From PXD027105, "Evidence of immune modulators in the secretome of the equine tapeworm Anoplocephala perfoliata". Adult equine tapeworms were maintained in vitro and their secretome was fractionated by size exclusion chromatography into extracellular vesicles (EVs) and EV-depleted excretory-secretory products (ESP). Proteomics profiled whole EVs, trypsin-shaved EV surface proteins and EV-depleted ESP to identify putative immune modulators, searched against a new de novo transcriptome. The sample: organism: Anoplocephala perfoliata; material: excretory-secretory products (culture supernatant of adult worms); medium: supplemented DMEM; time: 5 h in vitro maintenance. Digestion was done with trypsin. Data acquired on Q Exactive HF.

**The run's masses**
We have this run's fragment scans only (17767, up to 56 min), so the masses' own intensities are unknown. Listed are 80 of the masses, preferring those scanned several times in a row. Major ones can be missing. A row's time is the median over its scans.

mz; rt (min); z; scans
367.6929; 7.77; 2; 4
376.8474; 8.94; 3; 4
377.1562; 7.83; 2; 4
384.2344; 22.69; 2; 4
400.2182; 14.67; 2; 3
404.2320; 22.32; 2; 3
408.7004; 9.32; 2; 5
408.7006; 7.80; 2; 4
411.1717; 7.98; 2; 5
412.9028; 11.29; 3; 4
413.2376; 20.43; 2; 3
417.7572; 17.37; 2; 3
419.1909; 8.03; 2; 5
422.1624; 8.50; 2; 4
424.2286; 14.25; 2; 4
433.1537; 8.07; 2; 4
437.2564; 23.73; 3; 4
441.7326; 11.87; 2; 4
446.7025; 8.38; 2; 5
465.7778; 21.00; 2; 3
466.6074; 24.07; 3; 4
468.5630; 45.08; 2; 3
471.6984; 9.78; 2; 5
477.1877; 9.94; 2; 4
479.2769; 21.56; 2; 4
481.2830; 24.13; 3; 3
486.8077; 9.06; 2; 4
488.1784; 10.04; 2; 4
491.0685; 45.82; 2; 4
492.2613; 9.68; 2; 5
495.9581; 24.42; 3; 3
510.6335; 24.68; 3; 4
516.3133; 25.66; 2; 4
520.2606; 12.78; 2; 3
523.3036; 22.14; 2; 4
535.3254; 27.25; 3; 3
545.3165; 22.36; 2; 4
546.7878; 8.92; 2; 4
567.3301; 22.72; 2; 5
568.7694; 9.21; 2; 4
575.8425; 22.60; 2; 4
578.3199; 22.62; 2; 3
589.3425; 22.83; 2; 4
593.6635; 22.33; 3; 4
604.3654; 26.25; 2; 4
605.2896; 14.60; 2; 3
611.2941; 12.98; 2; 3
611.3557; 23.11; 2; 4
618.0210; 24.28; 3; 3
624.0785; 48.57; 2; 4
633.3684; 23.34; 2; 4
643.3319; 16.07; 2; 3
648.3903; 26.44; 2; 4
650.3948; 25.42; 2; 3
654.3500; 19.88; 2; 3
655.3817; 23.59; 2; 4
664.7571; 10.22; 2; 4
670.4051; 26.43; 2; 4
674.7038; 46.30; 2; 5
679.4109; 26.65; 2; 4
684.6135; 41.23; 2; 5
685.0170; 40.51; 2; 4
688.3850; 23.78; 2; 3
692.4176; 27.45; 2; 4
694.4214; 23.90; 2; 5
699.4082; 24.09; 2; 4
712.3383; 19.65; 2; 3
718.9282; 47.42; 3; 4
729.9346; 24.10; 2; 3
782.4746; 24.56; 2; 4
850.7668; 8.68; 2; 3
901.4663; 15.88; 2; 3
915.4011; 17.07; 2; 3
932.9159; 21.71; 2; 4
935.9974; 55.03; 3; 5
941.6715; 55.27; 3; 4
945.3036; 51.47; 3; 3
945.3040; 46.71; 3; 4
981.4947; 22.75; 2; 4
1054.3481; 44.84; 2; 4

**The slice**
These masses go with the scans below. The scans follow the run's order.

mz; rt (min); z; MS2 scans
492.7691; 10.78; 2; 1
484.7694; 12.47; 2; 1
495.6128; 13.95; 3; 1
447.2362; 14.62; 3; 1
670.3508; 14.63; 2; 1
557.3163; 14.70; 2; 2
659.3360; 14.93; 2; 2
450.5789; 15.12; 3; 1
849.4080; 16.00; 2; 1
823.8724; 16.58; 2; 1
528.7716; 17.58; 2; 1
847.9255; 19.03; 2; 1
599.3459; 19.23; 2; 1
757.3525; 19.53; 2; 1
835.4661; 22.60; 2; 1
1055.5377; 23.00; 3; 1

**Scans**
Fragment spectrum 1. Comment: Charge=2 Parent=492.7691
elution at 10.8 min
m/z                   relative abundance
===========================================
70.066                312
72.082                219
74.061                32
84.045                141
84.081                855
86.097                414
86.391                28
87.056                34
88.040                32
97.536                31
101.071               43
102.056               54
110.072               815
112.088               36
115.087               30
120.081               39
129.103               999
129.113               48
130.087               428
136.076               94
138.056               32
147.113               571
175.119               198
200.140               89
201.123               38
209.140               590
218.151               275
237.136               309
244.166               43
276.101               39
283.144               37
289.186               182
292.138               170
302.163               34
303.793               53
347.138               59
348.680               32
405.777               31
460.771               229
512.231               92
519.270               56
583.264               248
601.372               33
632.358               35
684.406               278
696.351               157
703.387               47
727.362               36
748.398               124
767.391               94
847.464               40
Peptide matches:
1. HVM[+15.9949]QAIAAK - confident
Fragment annotation:
  147.113 y1
  218.151 y2
  289.186 y3
  601.372 y6
  748.398 y7
  847.464 y8
  237.136 b2
  512.231 b4
  583.264 b5
  292.138 b5(2+)
  696.351 b6
  348.680 b6(2+)
  767.391 b7
  129.103 y1-H2O
  130.087 y1-NH3
  200.140 y2-H2O
  201.123 y2-NH3
  684.406 y7-CH4SO
  519.270 b5-CH4SO
  632.358 b6-CH4SO
  703.387 b7-CH4SO
  209.140 a2
  460.771 p-CH4SO(2+)
  276.101 int. M[+15.9949]Q
  347.138 int. M[+15.9949]QA
  72.082 Imm-V
  84.045 Imm-Q-NH3
  84.081 Imm-K-NH3
  86.097 Imm-L/I
  101.071 Imm-Q
  110.072 Imm-H

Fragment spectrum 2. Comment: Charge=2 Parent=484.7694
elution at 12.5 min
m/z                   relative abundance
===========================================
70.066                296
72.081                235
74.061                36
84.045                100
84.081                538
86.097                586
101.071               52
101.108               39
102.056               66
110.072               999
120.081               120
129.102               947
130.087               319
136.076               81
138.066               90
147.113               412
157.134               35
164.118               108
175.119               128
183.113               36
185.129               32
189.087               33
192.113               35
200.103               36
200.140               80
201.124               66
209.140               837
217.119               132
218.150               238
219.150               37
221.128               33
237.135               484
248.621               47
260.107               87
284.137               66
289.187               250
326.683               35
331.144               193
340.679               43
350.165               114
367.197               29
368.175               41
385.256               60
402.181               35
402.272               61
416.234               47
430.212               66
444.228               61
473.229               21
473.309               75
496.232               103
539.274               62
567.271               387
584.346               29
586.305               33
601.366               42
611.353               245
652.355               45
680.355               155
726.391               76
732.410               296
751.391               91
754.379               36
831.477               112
Against scan 1, this peptide measures about 16.00 Da lighter. Recurring here: that scan's b2, y1, y2, y3 and y6. Shifted by that mass, divided by the ion's charge: scan 1's b4 to 496.232, b5 to 567.271, b5(2+) to 284.137, b6 to 680.355, b6(2+) to 340.679.
Peptide matches:
1. HVMQAIAAK - confident
Fragment annotation:
  147.113 y1
  218.150 y2
  289.187 y3
  402.272 y4
  473.309 y5
  601.366 y6
  732.410 y7
  831.477 y8
  237.135 b2
  368.175 b3
  496.232 b4
  248.621 b4(2+)
  567.271 b5
  284.137 b5(2+)
  680.355 b6
  340.679 b6(2+)
  751.391 b7
  129.102 y1-H2O
  130.087 y1-NH3
  200.140 y2-H2O
  201.124 y2-NH3
  584.346 y6-NH3
  350.165 b3-H2O
  367.197 b7-H2O(2+)
  209.140 a2
  539.274 a5
  157.134 int. AI-CO
  185.129 int. AI
  200.103 int. QA
  260.107 int. MQ
  331.144 int. MQA
  430.212 int. VMQA
  444.228 int. MQAI
  72.081 Imm-V
  84.045 Imm-Q-NH3
  84.081 Imm-K-NH3
  86.097 Imm-L/I
  101.071 Imm-Q
  101.108 Imm-K
  110.072 Imm-H

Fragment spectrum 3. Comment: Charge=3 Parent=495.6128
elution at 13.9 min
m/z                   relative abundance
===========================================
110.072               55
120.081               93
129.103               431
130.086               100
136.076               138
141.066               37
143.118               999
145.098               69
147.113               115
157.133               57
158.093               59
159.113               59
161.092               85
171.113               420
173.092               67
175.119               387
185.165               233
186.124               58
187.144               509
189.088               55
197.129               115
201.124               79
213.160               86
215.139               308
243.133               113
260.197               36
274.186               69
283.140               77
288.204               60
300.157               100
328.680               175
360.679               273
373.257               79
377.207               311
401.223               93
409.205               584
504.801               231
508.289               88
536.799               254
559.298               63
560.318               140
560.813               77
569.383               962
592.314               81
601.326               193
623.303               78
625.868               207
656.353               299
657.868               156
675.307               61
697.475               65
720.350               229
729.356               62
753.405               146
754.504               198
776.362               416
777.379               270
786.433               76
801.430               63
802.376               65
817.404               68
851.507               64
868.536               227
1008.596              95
Peptide matches:
1. AVLEGM[+15.9949]NGKPVVVR - confident
Fragment annotation:
  175.119 y1
  274.186 y2
  373.257 y3
  569.383 y5
  697.475 y6
  754.504 y7
  868.536 y8
  508.289 y9(2+)
  536.799 y10(2+)
  601.326 y11(2+)
  657.868 y12(2+)
  171.113 b2
  158.093 y1-NH3
  851.507 y8-NH3
  1008.596 y10-CH4SO
  504.801 y10-CH4SO(2+)
  592.314 y11-H2O(2+)
  625.868 y12-CH4SO(2+)
  143.118 a2
  300.157 int. LEG

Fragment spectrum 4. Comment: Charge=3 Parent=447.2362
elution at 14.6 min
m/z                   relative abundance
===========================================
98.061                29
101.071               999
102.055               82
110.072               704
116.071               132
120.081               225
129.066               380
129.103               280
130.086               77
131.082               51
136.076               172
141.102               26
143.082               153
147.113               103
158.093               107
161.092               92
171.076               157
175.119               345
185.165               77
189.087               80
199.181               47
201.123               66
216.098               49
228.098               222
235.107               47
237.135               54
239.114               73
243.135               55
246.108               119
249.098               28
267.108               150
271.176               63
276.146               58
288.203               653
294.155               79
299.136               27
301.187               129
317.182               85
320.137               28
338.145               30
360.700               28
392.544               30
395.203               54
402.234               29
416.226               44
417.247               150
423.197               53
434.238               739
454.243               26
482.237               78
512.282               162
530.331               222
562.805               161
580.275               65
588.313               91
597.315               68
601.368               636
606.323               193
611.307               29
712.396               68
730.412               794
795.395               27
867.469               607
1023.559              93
Peptide matches:
1. GASTGVHEALELR - confident
Fragment annotation:
  175.119 y1
  288.203 y2
  417.247 y3
  530.331 y4
  601.368 y5
  301.187 y5(2+)
  730.412 y6
  867.469 y7
  434.238 y7(2+)
  1023.559 y9
  512.282 y9(2+)
  562.805 y10(2+)
  606.323 y11(2+)
  129.066 b2
  216.098 b3
  158.093 y1-NH3
  271.176 y2-NH3
  712.396 y6-H2O
  597.315 y11-H2O(2+)
  299.136 b4-H2O
  101.071 a2
  161.092 int. ST-CO
  171.076 int. ST-H2O
  189.087 int. ST
  228.098 int. STG-H2O
  237.135 int. VH
  239.114 int. HE-CO
  243.135 int. LE
  246.108 int. STG
  249.098 int. HE-H2O
  267.108 int. HE
  294.155 int. GVH
  320.137 int. HEA-H2O
  338.145 int. HEA
  395.203 int. TGVH
  423.197 int. GVHE
  102.055 Imm-E
  110.072 Imm-H

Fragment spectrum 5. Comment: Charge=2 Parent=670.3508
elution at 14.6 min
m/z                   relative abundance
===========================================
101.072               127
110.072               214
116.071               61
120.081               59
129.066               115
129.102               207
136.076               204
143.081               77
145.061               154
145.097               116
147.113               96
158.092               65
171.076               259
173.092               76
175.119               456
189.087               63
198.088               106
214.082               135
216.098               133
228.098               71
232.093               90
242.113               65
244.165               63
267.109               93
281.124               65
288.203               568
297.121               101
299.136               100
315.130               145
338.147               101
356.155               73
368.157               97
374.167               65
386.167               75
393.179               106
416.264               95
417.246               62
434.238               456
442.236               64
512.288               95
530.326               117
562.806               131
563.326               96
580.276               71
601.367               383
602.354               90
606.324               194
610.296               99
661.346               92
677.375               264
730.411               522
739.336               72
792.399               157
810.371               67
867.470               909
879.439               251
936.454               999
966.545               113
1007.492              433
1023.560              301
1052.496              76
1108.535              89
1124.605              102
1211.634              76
Same neutral mass as scan 4, at another charge and at about the same time. Recurring here: that scan's y5, y6, y7, y7(2+), y9, y9(2+), y10(2+) and y11(2+).
Peptide matches:
1. GASTGVHEALELR - confident
Fragment annotation:
  175.119 y1
  288.203 y2
  417.246 y3
  530.326 y4
  601.367 y5
  730.411 y6
  867.470 y7
  434.238 y7(2+)
  966.545 y8
  1023.560 y9
  512.288 y9(2+)
  1124.605 y10
  562.806 y10(2+)
  1211.634 y11
  606.324 y11(2+)
  129.066 b2
  216.098 b3
  374.167 b5
  610.296 b7
  739.336 b8
  810.371 b9
  1052.496 b11
  158.092 y1-NH3
  198.088 b3-H2O
  299.136 b4-H2O
  356.155 b5-H2O
  101.072 a2
  661.346 p-H2O(2+)
  171.076 int. ST-H2O
  189.087 int. ST
  267.109 int. HE
  338.147 int. HEA
  110.072 Imm-H

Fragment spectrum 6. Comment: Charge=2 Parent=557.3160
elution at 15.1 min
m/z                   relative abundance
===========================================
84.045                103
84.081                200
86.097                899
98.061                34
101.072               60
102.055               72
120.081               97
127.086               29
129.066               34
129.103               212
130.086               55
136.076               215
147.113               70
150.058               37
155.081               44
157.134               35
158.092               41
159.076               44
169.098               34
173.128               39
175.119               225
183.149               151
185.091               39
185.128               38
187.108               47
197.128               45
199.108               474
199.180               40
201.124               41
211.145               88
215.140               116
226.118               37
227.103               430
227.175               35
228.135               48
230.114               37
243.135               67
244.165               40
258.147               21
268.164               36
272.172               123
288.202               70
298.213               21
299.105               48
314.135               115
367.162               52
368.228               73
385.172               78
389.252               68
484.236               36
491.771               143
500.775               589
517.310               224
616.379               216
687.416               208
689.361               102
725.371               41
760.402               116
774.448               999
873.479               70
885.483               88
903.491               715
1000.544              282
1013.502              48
Peptide matches:
1. IPESAVQTLR - confident
Fragment annotation:
  175.119 y1
  288.202 y2
  389.252 y3
  517.310 y4
  616.379 y5
  687.416 y6
  774.448 y7
  903.491 y8
  1000.544 y9
  500.775 y9(2+)
  211.145 b2
  158.092 y1-NH3
  885.483 y8-H2O
  491.771 y9-H2O(2+)
  183.149 a2
  159.076 int. SA
  197.128 int. TL-H2O
  199.108 int. PE-CO
  215.140 int. TL
  227.103 int. PE
  228.135 int. VQ
  230.114 int. QT
  258.147 int. SAV
  314.135 int. PES
  385.172 int. PESA
  84.045 Imm-E-H2O
  86.097 Imm-L/I
  101.072 Imm-Q
  102.055 Imm-E

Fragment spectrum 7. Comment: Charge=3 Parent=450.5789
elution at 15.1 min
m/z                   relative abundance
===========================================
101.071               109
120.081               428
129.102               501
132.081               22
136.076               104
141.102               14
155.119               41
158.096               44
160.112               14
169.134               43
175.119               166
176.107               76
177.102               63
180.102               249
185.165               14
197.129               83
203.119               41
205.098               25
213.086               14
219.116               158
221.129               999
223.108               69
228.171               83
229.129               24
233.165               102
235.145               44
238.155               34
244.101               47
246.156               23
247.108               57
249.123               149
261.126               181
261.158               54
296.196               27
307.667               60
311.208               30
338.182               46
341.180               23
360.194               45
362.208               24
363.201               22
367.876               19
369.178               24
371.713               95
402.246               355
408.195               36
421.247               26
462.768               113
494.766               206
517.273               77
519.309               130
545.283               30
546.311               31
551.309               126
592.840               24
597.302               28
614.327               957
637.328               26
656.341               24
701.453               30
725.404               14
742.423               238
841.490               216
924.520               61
Peptide matches:
1. TFIM[+15.9949]VKPDGVAR - confident
Fragment annotation:
  175.119 y1
  246.156 y2
  402.246 y4
  517.273 y5
  614.327 y6
  307.667 y6(2+)
  742.423 y7
  371.713 y7(2+)
  841.490 y8
  421.247 y8(2+)
  494.766 y9(2+)
  551.309 y10(2+)
  367.876 y10(3+)
  249.123 b2
  362.208 b3
  229.129 y2-NH3
  597.302 y6-NH3
  363.201 y7-NH3(2+)
  924.520 y9-CH4SO
  462.768 y9-CH4SO(2+)
  519.309 y10-CH4SO(2+)
  360.194 b6-NH3(2+)
  221.129 a2
  213.086 int. PD
  228.171 int. VK
  233.165 int. FI-CO
  261.126 int. IM[+15.9949]
  261.158 int. FI
  341.180 int. KPD
  369.178 int. PDGV
  408.195 int. FIM[+15.9949]
  120.081 Imm-F

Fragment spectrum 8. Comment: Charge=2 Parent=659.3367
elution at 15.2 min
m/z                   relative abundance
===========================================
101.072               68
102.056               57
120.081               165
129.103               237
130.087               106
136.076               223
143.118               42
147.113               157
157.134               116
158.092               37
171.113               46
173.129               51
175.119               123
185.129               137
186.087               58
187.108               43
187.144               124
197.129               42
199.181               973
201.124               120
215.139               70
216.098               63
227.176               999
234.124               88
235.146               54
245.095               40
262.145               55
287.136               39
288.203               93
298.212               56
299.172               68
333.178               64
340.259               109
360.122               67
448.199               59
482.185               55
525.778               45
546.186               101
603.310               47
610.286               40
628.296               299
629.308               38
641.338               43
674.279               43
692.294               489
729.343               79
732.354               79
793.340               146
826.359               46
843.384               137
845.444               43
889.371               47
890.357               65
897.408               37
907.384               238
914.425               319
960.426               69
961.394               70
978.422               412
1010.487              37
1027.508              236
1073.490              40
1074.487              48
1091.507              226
Peptide matches:
1. ILIANTPM[+15.9949]DADK - probable
Fragment annotation:
  147.113 y1
  333.178 y3
  692.294 y6
  793.340 y7
  907.384 y8
  978.422 y9
  1091.507 y10
  227.176 b2
  340.259 b3
  129.103 y1-H2O
  130.087 y1-NH3
  628.296 y6-CH4SO
  674.279 y6-H2O
  729.343 y7-CH4SO
  843.384 y8-CH4SO
  889.371 y8-H2O
  890.357 y8-NH3
  914.425 y9-CH4SO
  961.394 y9-NH3
  1027.508 y10-CH4SO
  1073.490 y10-H2O
  1074.487 y10-NH3
  199.181 a2
  157.134 int. IA-CO
  158.092 int. AN-CO
  185.129 int. IA
  186.087 int. AN
  216.098 int. NT
  245.095 int. PM[+15.9949]
  287.136 int. ANT
  298.212 int. LIA
  299.172 int. IAN
  360.122 int. PM[+15.9949]D
  546.186 int. PM[+15.9949]DAD

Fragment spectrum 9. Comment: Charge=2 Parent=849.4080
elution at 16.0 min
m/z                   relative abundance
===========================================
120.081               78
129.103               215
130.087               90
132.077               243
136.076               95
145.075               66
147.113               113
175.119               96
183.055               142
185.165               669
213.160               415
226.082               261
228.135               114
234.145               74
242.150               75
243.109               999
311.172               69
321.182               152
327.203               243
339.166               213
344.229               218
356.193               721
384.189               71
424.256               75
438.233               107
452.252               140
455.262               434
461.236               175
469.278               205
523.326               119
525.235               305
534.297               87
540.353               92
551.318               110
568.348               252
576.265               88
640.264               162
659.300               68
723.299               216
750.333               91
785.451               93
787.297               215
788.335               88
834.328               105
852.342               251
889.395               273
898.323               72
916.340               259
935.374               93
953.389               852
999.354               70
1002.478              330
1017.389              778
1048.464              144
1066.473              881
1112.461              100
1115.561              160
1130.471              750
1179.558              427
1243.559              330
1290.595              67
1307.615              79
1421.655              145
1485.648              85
Peptide matches:
1. VINQLLTEM[+15.9949]DGM[+15.9949]SSK - confident
Fragment annotation:
  147.113 y1
  234.145 y2
  525.235 y5
  640.264 y6
  787.297 y7
  916.340 y8
  1017.389 y9
  1130.471 y10
  1243.559 y11
  1485.648 y13
  213.160 b2
  327.203 b3
  455.262 b4
  568.348 b5
  129.103 y1-H2O
  130.087 y1-NH3
  461.236 y5-CH4SO
  576.265 y6-CH4SO
  723.299 y7-CH4SO
  852.342 y8-CH4SO
  898.323 y8-H2O
  953.389 y9-CH4SO
  1066.473 y10-CH4SO
  1112.461 y10-H2O
  1179.558 y11-CH4SO
  1307.615 y12-CH4SO
  1421.655 y13-CH4SO
  438.233 b4-NH3
  551.318 b5-NH3
  185.165 a2
  540.353 a5
  356.193 int. INQ
  469.278 int. INQL

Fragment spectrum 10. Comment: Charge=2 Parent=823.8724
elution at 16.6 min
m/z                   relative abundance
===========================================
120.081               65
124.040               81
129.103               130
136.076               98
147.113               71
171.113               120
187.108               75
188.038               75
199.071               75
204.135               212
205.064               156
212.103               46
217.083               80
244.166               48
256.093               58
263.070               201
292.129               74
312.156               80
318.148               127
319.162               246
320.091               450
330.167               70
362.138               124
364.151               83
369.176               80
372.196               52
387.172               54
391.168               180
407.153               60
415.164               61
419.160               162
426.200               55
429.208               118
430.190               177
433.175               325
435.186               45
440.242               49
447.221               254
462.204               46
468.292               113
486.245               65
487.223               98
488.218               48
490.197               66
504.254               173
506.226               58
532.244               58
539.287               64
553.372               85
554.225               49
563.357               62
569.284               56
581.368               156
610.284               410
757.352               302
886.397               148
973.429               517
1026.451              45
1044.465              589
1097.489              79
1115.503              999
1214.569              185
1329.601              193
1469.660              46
Peptide matches:
1. IGM[+15.9949]DVAASEFYQN[+0.9840]GK - confident
Fragment annotation:
  147.113 y1
  204.135 y2
  319.162 y3
  447.221 y4
  610.284 y5
  757.352 y6
  886.397 y7
  973.429 y8
  1044.465 y9
  1115.503 y10
  1214.569 y11
  1329.601 y12
  171.113 b2
  318.148 b3
  433.175 b4
  532.244 b5
  129.103 y1-H2O
  187.108 y2-NH3
  429.208 y4-H2O
  430.190 y4-NH3
  435.186 y7-NH3(2+)
  1026.451 y9-H2O
  1097.489 y10-H2O
  1469.660 y14-CH4SO
  369.176 b4-CH4SO
  415.164 b4-H2O
  539.287 b6-CH4SO
  199.071 int. SE-H2O
  205.064 int. GM[+15.9949]
  217.083 int. SE
  263.070 int. M[+15.9949]D
  292.129 int. YQ
  320.091 int. GM[+15.9949]D
  362.138 int. M[+15.9949]DV
  364.151 int. SEF
  419.160 int. GM[+15.9949]DV
  554.225 int. FYQN[+0.9840]
  120.081 Imm-F
  136.076 Imm-Y

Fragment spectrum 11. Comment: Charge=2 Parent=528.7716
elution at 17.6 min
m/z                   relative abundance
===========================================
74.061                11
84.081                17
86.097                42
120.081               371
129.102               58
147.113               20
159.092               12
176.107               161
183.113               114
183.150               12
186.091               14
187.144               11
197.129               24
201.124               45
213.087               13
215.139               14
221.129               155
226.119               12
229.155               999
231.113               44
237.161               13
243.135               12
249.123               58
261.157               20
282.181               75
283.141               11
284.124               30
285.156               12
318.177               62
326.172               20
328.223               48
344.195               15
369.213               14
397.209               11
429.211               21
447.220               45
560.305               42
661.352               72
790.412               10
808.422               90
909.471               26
Peptide matches:
1. FTFTLEGNK - confident
Fragment annotation:
  147.113 y1
  261.157 y2
  318.177 y3
  447.220 y4
  560.305 y5
  661.352 y6
  808.422 y7
  909.471 y8
  249.123 b2
  129.102 y1-H2O
  429.211 y4-H2O
  790.412 y7-H2O
  231.113 b2-H2O
  221.129 a2
  74.061 Imm-T
  84.081 Imm-K-NH3
  86.097 Imm-L/I
  120.081 Imm-F

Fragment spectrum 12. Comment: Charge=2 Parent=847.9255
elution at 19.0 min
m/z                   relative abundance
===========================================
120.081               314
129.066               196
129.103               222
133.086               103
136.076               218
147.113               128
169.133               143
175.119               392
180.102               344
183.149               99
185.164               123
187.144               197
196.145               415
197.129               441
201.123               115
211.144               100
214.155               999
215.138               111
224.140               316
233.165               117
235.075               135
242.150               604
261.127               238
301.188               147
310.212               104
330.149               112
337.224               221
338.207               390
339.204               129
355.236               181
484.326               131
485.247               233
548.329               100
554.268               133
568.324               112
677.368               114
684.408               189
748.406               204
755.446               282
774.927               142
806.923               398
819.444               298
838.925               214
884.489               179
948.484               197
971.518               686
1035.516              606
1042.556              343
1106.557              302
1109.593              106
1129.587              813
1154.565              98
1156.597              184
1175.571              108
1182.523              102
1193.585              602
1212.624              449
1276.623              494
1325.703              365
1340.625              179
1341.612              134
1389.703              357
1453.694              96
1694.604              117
Peptide matches:
1. QIM[+15.9949]LSASEAAEM[+15.9949]IIR - possible
2. QM[+15.9949]ILSASEAAEM[+15.9949]IIR - unlikely
Fragment annotation under the best match:
  175.119 y1
  548.329 y4
  677.368 y5
  748.406 y6
  819.444 y7
  948.484 y8
  1035.516 y9
  1106.557 y10
  1193.585 y11
  1453.694 y13
  242.150 b2
  484.326 y4-CH4SO
  684.408 y6-CH4SO
  755.446 y7-CH4SO
  884.489 y8-CH4SO
  971.518 y9-CH4SO
  1042.556 y10-CH4SO
  1129.587 y11-CH4SO
  1175.571 y11-H2O
  1389.703 y13-CH4SO
  224.140 b2-H2O
  485.247 b4-NH3
  214.155 a2
  838.925 p-H2O(2+)

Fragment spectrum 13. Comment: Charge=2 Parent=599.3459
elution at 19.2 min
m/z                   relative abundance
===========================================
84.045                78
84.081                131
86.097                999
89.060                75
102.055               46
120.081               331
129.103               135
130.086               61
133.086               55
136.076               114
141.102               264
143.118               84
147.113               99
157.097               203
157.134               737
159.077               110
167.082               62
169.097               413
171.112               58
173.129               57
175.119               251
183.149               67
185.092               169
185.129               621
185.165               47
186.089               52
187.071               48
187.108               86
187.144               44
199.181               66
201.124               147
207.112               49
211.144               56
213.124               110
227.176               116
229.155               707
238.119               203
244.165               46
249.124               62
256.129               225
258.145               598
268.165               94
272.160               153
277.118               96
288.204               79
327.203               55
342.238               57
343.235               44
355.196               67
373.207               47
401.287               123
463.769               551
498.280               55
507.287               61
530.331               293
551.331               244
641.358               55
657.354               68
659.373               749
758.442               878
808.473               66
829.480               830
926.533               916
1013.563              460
Peptide matches:
1. TLGPAVEIRGGK - probable
Fragment annotation:
  147.113 y1
  530.331 y5
  659.373 y6
  758.442 y7
  829.480 y8
  926.533 y9
  463.769 y9(2+)
  272.160 b3
  130.086 y1-NH3
  187.108 y2-NH3
  641.358 y6-H2O
  187.144 a2
  244.165 a3
  141.102 int. PA-CO
  143.118 int. LG-CO
  169.097 int. PA
  171.112 int. LG
  84.081 Imm-K-NH3
  86.097 Imm-L/I

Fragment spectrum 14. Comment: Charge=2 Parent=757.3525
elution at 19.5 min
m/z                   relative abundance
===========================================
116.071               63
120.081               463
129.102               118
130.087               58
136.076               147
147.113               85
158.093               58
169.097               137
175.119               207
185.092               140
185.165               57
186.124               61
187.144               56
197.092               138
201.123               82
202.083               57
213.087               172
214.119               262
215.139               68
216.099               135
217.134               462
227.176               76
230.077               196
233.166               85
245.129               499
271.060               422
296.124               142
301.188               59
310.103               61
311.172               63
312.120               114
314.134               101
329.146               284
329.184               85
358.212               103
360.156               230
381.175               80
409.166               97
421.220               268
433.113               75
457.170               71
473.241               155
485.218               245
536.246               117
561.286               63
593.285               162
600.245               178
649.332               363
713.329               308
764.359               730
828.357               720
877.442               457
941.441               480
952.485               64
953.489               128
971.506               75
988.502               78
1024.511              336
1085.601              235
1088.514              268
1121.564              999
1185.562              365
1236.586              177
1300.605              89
Peptide matches:
1. VNDPFIDLDYM[+15.9949]R - confident
Fragment annotation:
  175.119 y1
  485.218 y3
  600.245 y4
  713.329 y5
  828.357 y6
  941.441 y7
  1088.514 y8
  1185.562 y9
  593.285 y9(2+)
  214.119 b2
  329.146 b3
  158.093 y1-NH3
  421.220 y3-CH4SO
  649.332 y5-CH4SO
  764.359 y6-CH4SO
  877.442 y7-CH4SO
  1024.511 y8-CH4SO
  536.246 y8-NH3(2+)
  1121.564 y9-CH4SO
  561.286 y9-CH4SO(2+)
  1236.586 y10-CH4SO
  197.092 b2-NH3
  312.120 b3-NH3
  186.124 a2
  358.212 int. PFI
  360.156 int. DPF
  473.241 int. DPFI
  120.081 Imm-F
  136.076 Imm-Y

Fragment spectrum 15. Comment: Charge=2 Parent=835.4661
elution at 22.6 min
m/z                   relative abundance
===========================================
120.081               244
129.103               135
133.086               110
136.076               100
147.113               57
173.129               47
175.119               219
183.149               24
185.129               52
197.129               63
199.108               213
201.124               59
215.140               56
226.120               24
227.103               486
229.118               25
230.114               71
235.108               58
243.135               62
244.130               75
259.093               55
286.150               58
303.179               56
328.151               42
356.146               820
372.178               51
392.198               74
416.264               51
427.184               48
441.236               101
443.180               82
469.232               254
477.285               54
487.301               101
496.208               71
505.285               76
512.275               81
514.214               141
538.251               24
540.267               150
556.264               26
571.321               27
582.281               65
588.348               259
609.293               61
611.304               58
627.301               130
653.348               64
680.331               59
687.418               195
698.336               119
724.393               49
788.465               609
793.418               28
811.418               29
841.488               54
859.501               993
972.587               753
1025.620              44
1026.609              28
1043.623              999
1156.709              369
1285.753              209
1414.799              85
Peptide matches:
1. ASPEEIALATVTALQR - probable
Fragment annotation:
  175.119 y1
  303.179 y2
  416.264 y3
  487.301 y4
  588.348 y5
  687.418 y6
  788.465 y7
  859.501 y8
  972.587 y9
  1043.623 y10
  1156.709 y11
  1285.753 y12
  1414.799 y13
  514.214 b5
  627.301 b6
  698.336 b7
  811.418 b8
  286.150 y2-NH3
  571.321 y5-NH3
  841.488 y8-H2O
  1025.620 y10-H2O
  496.208 b5-H2O
  609.293 b6-H2O
  680.331 b7-H2O
  793.418 b8-H2O
  173.129 int. TV-CO
  185.129 int. IA
  199.108 int. PE-CO
  201.124 int. TV
  215.140 int. EI-CO
  227.103 int. PE
  243.135 int. EI
  259.093 int. EE
  356.146 int. PEE
  372.178 int. EEI
  443.180 int. SPEE
  469.232 int. PEEI
  540.267 int. PEEIA
  653.348 int. PEEIAL

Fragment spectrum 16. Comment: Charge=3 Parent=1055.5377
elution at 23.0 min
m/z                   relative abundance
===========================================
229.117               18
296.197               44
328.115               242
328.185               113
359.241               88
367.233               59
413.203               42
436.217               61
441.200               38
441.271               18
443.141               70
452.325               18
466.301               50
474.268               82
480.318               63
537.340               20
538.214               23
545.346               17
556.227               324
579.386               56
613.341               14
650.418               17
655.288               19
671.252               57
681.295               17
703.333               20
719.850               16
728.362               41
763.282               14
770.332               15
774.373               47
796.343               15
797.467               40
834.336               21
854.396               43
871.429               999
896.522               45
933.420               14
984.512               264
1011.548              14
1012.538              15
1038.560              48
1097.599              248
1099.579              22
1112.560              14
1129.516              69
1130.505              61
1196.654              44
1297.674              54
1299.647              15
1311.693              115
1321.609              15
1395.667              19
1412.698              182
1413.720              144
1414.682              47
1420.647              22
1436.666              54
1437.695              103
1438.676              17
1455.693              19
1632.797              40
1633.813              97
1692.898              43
Peptide matches:
1. LGIPVVAMVDTNADPDDIDIIIPANDDAIR via the M+3 peak - possible
2. LGIPVVAMVDTN[+0.9840]ADPDDIDIIIPANDDAIR via the M+2 peak - possible
Fragment annotation under the best match:
  359.241 y3
  474.268 y4
  703.333 y6
  774.373 y7
  871.429 y8
  436.217 y8(2+)
  984.512 y9
  1097.599 y10
  480.318 b5
  579.386 b6
  650.418 b7
  854.396 y8-NH3
  452.325 a5
  229.117 int. DI
  296.197 int. PVV
  328.115 int. DPD
  367.233 int. GIPV
  441.200 int. PDDI
  443.141 int. DPDD
  556.227 int. PDDID

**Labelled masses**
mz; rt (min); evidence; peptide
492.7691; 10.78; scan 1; HVM[+15.9949]QAIAAK
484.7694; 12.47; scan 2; HVMQAIAAK
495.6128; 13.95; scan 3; AVLEGM[+15.9949]NGKPVVVR
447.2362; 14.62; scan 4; GASTGVHEALELR
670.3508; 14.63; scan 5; GASTGVHEALELR
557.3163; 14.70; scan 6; IPESAVQTLR
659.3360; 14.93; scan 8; ILIANTPM[+15.9949]DADK
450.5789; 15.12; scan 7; TFIM[+15.9949]VKPDGVAR
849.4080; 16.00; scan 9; VINQLLTEM[+15.9949]DGM[+15.9949]SSK
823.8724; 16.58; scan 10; IGM[+15.9949]DVAASEFYQN[+0.9840]GK
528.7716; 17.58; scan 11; FTFTLEGNK
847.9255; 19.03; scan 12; QIM[+15.9949]LSASEAAEM[+15.9949]IIR (only a guess)
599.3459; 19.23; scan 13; TLGPAVEIRGGK
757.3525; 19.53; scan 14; VNDPFIDLDYM[+15.9949]R
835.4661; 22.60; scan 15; ASPEEIALATVTALQR
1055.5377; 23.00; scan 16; LGIPVVAMVDTNADPDDIDIIIPANDDAIR via the M+3 peak (uncertain)